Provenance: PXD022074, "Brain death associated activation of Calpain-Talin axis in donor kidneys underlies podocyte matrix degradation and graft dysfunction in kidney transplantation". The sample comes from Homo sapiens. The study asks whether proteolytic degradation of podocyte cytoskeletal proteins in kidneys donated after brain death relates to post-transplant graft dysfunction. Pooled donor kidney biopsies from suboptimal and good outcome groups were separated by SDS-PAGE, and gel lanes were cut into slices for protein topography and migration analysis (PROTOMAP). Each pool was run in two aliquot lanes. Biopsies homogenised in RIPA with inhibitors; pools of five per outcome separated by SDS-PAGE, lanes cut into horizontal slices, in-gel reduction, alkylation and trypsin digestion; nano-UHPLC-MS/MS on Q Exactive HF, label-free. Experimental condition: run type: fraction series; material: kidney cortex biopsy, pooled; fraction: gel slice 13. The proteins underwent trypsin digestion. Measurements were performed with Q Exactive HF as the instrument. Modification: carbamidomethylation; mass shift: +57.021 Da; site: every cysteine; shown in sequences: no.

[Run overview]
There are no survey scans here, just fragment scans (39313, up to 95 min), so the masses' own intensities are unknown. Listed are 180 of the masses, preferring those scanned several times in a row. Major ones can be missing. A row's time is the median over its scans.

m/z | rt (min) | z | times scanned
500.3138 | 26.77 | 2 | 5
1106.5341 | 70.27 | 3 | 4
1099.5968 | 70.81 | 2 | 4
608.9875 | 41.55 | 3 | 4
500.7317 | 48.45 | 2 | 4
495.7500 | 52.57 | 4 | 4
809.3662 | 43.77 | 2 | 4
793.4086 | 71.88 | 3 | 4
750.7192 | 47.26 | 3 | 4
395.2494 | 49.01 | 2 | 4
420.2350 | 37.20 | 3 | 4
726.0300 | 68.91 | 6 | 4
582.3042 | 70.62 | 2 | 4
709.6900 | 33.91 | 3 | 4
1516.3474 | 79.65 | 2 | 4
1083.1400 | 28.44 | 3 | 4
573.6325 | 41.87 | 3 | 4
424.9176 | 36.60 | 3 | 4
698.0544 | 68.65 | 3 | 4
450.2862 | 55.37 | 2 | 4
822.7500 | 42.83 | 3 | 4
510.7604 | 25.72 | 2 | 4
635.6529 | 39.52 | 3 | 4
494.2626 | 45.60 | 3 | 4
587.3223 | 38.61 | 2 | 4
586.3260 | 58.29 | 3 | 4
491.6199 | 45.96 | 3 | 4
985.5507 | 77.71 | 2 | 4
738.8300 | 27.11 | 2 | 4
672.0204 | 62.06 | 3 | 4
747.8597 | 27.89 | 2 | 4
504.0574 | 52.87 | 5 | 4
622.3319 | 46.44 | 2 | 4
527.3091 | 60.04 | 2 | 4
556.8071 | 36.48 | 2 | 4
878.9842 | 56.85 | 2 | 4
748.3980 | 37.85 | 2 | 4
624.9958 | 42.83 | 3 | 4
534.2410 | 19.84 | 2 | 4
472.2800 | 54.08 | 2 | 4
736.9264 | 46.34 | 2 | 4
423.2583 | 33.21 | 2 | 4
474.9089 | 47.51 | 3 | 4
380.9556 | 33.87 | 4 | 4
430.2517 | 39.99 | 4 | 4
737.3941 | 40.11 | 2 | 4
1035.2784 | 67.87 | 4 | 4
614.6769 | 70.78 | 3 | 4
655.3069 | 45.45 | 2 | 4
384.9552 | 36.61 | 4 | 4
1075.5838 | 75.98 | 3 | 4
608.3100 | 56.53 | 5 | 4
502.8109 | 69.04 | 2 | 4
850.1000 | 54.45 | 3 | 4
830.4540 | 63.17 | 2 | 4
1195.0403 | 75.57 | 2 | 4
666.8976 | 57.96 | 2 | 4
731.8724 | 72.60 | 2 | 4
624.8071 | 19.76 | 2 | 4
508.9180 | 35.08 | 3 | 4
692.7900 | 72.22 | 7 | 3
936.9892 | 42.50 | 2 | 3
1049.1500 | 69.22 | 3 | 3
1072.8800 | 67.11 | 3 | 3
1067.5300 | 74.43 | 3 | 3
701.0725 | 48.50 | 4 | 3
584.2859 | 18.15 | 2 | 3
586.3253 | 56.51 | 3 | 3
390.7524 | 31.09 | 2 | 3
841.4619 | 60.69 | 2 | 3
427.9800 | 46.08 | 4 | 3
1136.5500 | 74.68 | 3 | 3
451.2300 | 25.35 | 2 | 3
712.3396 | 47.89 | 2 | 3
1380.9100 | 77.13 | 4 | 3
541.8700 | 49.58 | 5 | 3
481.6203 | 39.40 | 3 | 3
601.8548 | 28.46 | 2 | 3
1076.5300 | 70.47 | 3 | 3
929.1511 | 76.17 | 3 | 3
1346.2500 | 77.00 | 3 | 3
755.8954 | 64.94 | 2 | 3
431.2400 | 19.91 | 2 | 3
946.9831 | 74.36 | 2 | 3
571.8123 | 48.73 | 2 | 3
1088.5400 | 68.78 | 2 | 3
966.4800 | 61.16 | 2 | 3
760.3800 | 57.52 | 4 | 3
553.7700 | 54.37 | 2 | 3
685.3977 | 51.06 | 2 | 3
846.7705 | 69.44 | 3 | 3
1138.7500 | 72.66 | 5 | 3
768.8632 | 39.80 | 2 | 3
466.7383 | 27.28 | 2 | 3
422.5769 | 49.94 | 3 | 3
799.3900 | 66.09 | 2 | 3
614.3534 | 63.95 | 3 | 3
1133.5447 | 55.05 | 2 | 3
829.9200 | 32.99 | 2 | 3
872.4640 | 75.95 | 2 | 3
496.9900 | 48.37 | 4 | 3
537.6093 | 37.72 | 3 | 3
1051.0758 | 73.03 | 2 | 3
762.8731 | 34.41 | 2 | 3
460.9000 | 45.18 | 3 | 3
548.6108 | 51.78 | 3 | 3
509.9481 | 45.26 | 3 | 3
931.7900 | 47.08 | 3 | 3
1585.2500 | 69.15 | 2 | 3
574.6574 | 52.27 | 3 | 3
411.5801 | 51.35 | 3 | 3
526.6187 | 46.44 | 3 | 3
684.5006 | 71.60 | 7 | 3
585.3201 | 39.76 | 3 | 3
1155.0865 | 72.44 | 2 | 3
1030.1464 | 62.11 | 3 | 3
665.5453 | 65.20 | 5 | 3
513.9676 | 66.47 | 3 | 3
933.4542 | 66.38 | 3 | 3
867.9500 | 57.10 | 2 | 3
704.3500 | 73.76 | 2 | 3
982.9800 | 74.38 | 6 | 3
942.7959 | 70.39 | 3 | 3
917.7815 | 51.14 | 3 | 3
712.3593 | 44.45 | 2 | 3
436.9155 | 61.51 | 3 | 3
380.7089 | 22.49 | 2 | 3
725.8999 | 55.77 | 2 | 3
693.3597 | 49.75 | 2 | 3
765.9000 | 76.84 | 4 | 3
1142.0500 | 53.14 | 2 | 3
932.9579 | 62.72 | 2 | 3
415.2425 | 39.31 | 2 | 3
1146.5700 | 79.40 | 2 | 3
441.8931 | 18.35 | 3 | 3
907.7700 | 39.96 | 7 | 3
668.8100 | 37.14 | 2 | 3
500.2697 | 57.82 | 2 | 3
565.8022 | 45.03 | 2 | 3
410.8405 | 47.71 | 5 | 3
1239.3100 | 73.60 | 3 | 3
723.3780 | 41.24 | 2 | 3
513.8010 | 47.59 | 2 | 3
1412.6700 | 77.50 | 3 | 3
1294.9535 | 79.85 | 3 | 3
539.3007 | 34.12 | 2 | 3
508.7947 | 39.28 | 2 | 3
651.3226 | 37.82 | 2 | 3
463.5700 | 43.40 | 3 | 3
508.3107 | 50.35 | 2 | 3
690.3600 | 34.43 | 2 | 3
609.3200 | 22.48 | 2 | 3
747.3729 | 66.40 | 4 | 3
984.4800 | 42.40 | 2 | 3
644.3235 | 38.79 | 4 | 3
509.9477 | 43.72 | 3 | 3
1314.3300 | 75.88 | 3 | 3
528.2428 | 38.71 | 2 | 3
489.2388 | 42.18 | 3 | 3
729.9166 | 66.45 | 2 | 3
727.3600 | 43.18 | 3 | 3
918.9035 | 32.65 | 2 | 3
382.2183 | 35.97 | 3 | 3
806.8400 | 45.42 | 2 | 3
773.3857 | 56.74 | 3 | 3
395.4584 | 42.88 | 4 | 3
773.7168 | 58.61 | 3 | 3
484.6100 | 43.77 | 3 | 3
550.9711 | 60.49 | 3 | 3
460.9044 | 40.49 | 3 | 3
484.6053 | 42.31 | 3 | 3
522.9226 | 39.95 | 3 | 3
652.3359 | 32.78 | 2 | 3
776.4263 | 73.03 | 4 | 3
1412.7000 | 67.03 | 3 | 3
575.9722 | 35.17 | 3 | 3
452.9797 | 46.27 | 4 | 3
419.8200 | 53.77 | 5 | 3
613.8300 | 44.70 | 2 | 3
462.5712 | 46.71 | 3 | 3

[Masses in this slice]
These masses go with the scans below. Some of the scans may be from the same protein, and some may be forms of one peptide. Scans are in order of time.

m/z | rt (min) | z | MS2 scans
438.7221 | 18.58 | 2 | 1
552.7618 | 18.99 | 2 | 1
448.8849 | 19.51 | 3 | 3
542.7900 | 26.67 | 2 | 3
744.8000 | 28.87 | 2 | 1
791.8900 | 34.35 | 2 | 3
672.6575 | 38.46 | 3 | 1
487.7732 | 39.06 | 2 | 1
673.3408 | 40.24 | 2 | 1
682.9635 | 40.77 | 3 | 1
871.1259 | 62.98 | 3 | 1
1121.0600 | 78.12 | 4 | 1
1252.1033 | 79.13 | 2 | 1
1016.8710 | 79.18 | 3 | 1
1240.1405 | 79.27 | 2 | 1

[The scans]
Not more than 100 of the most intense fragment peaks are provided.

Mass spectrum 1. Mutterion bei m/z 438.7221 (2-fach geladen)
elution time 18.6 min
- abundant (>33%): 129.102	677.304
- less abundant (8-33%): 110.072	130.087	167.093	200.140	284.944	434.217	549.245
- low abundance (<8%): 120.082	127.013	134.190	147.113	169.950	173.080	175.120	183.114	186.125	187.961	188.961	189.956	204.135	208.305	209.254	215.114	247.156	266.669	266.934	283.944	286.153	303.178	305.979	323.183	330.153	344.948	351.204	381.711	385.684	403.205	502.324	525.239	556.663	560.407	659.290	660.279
Interpretation: KAGAMDQR, 0.95
Source protein: Uncharacterized protein KIAA1671 (KIAA1671, Q9BY89)
Peak identities:
mz,ion
175.120,y1
183.114,b2-NH3
200.140,b2
286.153,y2-NH3
303.178,y2
330.153,y6-H2O++
549.245,y4
659.290,y6-H2O
660.279,y6-NH3
677.304,y6

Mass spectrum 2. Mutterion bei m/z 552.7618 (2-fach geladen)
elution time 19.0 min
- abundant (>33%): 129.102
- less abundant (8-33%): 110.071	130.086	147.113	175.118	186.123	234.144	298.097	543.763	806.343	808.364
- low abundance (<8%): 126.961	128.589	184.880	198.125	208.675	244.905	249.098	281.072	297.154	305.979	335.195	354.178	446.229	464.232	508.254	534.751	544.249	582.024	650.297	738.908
Interpretation: [-17.0265]-QGKGTADETSK, 0.99
Source protein: AP-2 complex subunit mu (AP2M1, Q96CW1)
Peak identities:
mz,ion
129.102,y1-H2O
130.086,y1-NH3
147.113,y1
234.144,y2
297.154,b3
335.195,y3
354.178,b4
446.229,y4-H2O
464.232,y4
508.254,b6-H2O
543.763,precursor-H2O++
544.249,precursor-NH3++
650.297,y6
808.364,y8

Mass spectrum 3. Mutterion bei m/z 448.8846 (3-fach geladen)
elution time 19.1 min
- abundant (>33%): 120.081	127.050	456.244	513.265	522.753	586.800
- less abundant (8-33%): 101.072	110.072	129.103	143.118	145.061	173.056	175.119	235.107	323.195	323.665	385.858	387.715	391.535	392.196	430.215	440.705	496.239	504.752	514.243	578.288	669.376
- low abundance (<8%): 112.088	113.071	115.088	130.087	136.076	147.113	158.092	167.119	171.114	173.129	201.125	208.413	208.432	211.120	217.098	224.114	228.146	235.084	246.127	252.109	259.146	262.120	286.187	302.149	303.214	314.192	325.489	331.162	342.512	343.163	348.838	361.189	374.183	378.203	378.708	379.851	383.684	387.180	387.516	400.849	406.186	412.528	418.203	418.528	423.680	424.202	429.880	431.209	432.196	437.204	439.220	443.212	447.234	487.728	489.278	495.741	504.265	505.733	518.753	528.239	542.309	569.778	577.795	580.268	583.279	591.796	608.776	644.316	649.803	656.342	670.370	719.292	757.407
Interpretation: GDFNHERGERK, 0.99
Source protein: Sodium/potassium-transporting ATPase subunit beta-1 (ATP1B1, P05026)
Peak identities:
mz,ion
110.072,imm(H)
112.088,imm(R-NH3)
120.081,imm(F)
129.103,y1-H2O
130.087,y1-NH3
145.061,a2
147.113,y1
173.056,b2
224.114,int. NH-CO
252.109,int. NH
262.120,int. FN
286.187,y2-NH3
303.214,y2
314.192,y5-H2O++
323.195,y5++
342.512,y8+++
378.708,y6-H2O++
387.715,y6++
391.535,y9+++
429.880,y10+++
430.215,y10+++ M+1
443.212,precursor-NH3+++
456.244,y7++
489.278,y4
504.265,y8-H2O++
504.752,y8-NH3++
513.265,y8++
577.795,y9-H2O++
578.288,y9-NH3++
586.800,y9++
644.316,y10++

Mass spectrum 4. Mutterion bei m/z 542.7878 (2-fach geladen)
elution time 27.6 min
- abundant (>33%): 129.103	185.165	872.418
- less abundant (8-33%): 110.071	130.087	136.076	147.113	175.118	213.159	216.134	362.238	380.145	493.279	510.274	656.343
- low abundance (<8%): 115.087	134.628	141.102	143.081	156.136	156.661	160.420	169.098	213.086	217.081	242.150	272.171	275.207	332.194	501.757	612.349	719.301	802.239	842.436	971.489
Interpretation: LVSEYMSKK, 0.99
Source protein: Alcohol dehydrogenase class-3 (ADH5, P11766)
Peak identities:
mz,ion
129.103,y1-H2O
130.087,y1-NH3
136.076,imm(Y)
147.113,y1
185.165,a2
213.159,b2
216.134,int. SK
217.081,int. SE
275.207,y2
362.238,y3
380.145,int. SEY
493.279,y4
656.343,y5
872.418,y7
971.489,y8

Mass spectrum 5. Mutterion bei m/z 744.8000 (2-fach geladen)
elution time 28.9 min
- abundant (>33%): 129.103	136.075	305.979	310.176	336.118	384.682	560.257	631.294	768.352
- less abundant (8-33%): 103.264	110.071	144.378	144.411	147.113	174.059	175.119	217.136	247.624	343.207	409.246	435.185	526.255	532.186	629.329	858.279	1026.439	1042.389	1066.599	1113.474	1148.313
Interpretation: [+42.0106]-MDSSEEHAGCPAR, 0.99
Source protein: Isoform 2 of Guanine nucleotide exchange factor for Rab-3A (RAB3IL1, Q8TBN0-2)
Peak identities:
mz,ion
110.071,imm(H)
174.059,b1
175.119,y1
343.207,y3
384.682,y7++
560.257,y5
631.294,y6
768.352,y7
858.279,b7
1026.439,y9
1113.474,y10

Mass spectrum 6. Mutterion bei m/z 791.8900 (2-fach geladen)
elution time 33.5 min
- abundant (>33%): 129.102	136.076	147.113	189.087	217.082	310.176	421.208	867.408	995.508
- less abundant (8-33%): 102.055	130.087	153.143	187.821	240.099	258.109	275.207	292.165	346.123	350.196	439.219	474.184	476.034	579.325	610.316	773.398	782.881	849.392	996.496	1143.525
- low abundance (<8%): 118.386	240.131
Interpretation: not identified
Some peaks fit a peptide that may have been co-isolated: SEEQLKEEGIEYK (2+, m/z 791.39): y1 147.113, b2 217.082, y2 310.176, b3 346.123, y3 439.219, b4 474.184, y7 867.408, y8 995.508

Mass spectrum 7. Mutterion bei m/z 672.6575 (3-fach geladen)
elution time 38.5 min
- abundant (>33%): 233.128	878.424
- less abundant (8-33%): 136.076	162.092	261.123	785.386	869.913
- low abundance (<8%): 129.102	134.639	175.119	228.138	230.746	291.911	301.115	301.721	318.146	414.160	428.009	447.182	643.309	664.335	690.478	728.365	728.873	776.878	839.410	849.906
Interpretation: [+26.0157]-AYGENIGYSEKDRFQGR, 0.35
Source protein: Sodium/potassium-transporting ATPase subunit beta-1 (ATP1B1, P05026), if the peptide is right
Peak identities:
mz,ion
136.076,imm(Y)
175.119,y1
233.128,a2
261.123,b2
318.146,b3
447.182,b4
643.309,y10++
728.365,y12++
728.873,y12++ M+1
776.878,y13-NH3++
785.386,y13++
849.906,y14++
869.913,y15-NH3++
878.424,y15++

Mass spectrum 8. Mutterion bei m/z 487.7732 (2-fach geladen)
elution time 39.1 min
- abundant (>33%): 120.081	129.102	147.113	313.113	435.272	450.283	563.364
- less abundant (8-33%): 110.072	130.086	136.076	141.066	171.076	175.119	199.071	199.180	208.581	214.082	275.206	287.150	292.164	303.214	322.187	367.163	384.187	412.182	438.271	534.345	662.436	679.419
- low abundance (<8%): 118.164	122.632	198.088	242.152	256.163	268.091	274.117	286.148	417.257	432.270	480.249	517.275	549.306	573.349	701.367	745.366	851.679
Interpretation: no confident match

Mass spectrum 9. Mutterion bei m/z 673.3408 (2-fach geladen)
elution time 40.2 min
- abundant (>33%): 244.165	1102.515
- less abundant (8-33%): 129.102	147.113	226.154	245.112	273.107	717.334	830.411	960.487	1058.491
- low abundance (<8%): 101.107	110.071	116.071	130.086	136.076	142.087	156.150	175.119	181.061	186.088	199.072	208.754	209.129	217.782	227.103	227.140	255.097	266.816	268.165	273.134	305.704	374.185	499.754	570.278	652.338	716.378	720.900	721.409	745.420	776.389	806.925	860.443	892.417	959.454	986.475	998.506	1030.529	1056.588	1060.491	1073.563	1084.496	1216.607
Interpretation: [+42.0106]-TEISFRPNDPK, 0.90
Source protein: Sodium/potassium-transporting ATPase subunit beta-1 (ATP1B1, P05026)
Peak identities:
mz,ion
101.107,imm(K)
116.071,a1
129.102,y1-H2O
130.086,y1-NH3
147.113,y1
226.154,y2-H2O
227.140,y2-NH3
244.165,y2
245.112,a2
255.097,b2-H2O
273.107,b2
570.278,y5
776.389,b6
960.487,y8
1073.563,y9
1084.496,b9-H2O
1102.515,b9

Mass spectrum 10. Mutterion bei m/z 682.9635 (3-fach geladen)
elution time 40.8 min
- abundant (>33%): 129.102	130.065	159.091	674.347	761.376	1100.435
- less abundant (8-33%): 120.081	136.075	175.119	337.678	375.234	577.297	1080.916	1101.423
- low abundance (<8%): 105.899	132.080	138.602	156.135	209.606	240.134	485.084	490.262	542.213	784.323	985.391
Interpretation: GEYRDYSNDWSPSDTVR, 0.99
Source protein: Spermatogenesis-defective protein 39 homolog (VIPAS39, Q9H9C1)
Peak identities:
mz,ion
136.075,imm(Y)
159.091,imm(W)
175.119,y1
337.678,y6++
375.234,y3
490.262,y4
542.213,b9-NH3++
577.297,y5
674.347,y6
761.376,y7
784.323,b6
985.391,b8
1100.435,b9

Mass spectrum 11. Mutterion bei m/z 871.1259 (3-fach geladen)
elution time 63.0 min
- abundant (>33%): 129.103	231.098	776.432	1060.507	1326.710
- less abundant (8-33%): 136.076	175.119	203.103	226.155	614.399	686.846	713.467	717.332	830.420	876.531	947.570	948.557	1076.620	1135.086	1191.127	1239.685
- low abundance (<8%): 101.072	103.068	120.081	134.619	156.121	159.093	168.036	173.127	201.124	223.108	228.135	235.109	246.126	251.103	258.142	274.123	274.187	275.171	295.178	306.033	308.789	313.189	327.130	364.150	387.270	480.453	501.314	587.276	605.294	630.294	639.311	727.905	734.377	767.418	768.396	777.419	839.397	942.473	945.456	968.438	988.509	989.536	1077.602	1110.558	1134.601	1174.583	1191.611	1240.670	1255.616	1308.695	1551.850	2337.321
Interpretation: TEISFRPNDPKSYEAYVLNIVR, 0.99
Source protein: Sodium/potassium-transporting ATPase subunit beta-1 (ATP1B1, P05026)
Peak identities:
mz,ion
120.081,imm(F)
136.076,imm(Y)
173.127,int. IS-CO
175.119,y1
201.124,int. IS
203.103,a2
223.108,int. SY-CO
226.155,int. PK
228.135,int. LN
231.098,b2
235.109,int. SF
251.103,int. SY
274.187,y2
295.178,int. PKS-H2O
313.189,int. PKS
327.130,int. PND
364.150,int. YEA
387.270,y3
501.314,y4
605.294,int. PKSYE
614.399,y5
639.311,int. PNDPKS
686.846,b12++
713.467,y6
727.905,y12++
734.377,b6
767.418,y13-H2O++
776.432,y13++
876.531,y7
947.570,y8
1060.507,b9
1076.620,y9
1134.601,y19++
1191.127,y20++
1239.685,y10
1308.695,y11-H2O
1326.710,y11
1551.850,y13

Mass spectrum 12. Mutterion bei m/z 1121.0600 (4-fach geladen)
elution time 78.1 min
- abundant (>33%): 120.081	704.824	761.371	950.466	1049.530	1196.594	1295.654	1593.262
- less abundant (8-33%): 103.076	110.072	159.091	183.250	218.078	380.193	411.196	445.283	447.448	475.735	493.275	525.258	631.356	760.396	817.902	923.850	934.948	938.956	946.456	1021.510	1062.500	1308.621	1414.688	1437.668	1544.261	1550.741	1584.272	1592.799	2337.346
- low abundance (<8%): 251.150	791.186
Interpretation: LHELLDDNVFVPPESLQEVDEFHLILEYQAGEEWGQLK with an M+2 precursor, 0.80 or LHELLDDNVFVPPESLQ[+0.9840]EVDEFHLILEYQAGEEWGQLK with an M+1 precursor, 0.05
The extra dalton could be deamidation or an isotope peak.
Source protein: ADP-dependent glucokinase (ADPGK, Q9BRR6)
Peak identities under the best match:
mz,ion
110.072,imm(H)
120.081,imm(F)
159.091,imm(W)
251.150,b2
380.193,b3
445.283,y4
475.735,b8++
493.275,b4
525.258,b9++
631.356,y5
760.396,y6
946.456,y8
950.466,b8
1049.530,b9
1196.594,b10
1295.654,b11
1308.621,y11
1437.668,y12
1544.261,y26++
1550.741,y13
1584.272,y27-NH3++
1592.799,y27++

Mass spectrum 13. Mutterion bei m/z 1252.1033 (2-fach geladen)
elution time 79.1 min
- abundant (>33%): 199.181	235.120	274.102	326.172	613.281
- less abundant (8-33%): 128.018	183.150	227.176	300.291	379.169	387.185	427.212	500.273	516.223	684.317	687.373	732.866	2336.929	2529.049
Interpretation: LIGDTPIDTFLMEMLEAPHQMT, 0.90
Source protein: Retinoic acid receptor RXR-alpha (RXRA, P19793)
Peak identities:
mz,ion
199.181,a2
227.176,b2
235.120,int. PH
274.102,int. GDT
326.172,int. PID
379.169,y3
500.273,b5
516.223,y4
613.281,y5
684.317,y6
687.373,int. PIDTFL

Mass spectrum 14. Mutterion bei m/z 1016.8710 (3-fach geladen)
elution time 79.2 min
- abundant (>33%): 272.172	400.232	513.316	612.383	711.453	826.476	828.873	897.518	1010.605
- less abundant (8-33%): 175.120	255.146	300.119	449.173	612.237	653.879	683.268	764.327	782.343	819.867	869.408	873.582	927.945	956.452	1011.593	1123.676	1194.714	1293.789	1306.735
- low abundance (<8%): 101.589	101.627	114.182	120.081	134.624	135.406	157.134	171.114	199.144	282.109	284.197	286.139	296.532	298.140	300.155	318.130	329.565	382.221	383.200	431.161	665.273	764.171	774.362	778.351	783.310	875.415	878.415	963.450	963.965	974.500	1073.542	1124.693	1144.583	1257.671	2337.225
Interpretation: DTTMYAVSADSKGLDTVVALLADVVLQPR, 0.99
Source protein: Mitochondrial-processing peptidase subunit alpha (PMPCA, Q10713)
Peak identities:
mz,ion
171.114,int. AV
175.120,y1
199.144,int. VV
255.146,y2-NH3
272.172,y2
284.197,int. VAL
286.139,int. GLD
300.119,b3-H2O
300.155,int. LAD
318.130,b3
382.221,y3-H2O
383.200,y3-NH3
400.232,y3
431.161,b4-H2O
449.173,b4
513.316,y4
612.237,b5
612.383,y5
665.273,b6-H2O
683.268,b6
711.453,y6
764.327,b7-H2O
778.351,b15++
782.343,b7
819.867,b16-H2O++
826.476,y7
828.873,b16++
869.408,b17-H2O++
878.415,b17++
897.518,y8
927.945,b18++
963.450,b19++
1010.605,y9
1123.676,y10
1194.714,y11
1293.789,y12

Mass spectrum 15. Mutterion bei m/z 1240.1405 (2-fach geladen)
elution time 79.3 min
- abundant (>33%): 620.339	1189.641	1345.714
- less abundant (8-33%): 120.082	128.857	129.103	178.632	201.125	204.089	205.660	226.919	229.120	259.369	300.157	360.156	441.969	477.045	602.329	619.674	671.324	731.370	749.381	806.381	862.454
Interpretation: EVMFLGEIEEILDVIEPTQFK, 0.90
Source protein: Serine/threonine-protein phosphatase 2A 56 kDa regulatory subunit alpha isoform (PPP2R5A, Q15172)
Peak identities:
mz,ion
120.082,imm(F)
129.103,y1-H2O
201.125,a2
229.120,b2
300.157,int. LGE
360.156,b3
602.329,y5-H2O
620.339,y5
731.370,y6-H2O
749.381,y6
806.381,b7
862.454,y7
1189.641,y10

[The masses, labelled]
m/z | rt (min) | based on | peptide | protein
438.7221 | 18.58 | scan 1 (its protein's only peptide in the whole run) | KAGAMDQR | KIAA1671 (rests on one peptide)
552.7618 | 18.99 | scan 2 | [-17.0265]-QGKGTADETSK | AP2M1
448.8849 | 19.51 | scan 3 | GDFNHERGERK | ATP1B1
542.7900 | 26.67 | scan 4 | LVSEYMSKK | ADH5
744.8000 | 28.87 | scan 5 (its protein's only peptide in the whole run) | [+42.0106]-MDSSEEHAGCPAR | RAB3IL1 (rests on one peptide)
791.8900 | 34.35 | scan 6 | unknown | -
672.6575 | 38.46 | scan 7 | [+26.0157]-AYGENIGYSEKDRFQGR (only a guess) | ATP1B1, if the peptide is right
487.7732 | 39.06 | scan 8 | unknown | -
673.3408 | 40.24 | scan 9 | [+42.0106]-TEISFRPNDPK | ATP1B1
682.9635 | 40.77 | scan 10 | GEYRDYSNDWSPSDTVR | VIPAS39
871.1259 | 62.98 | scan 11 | TEISFRPNDPKSYEAYVLNIVR | ATP1B1
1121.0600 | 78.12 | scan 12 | LHELLDDNVFVPPESLQEVDEFHLILEYQAGEEWGQLK with an M+2 precursor (uncertain) | ADPGK
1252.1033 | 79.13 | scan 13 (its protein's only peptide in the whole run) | LIGDTPIDTFLMEMLEAPHQMT | RXRA (rests on one peptide)
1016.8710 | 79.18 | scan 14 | DTTMYAVSADSKGLDTVVALLADVVLQPR | PMPCA
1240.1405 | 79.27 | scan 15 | EVMFLGEIEEILDVIEPTQFK | PPP2R5A

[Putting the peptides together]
- Scans 3, 9 and 11: 3 peptides of Sodium/potassium-transporting ATPase subunit beta-1 (ATP1B1, P05026). These scans cover residues 86-107 and 137-147 of its 303 residues. Scan 7 may belong here too.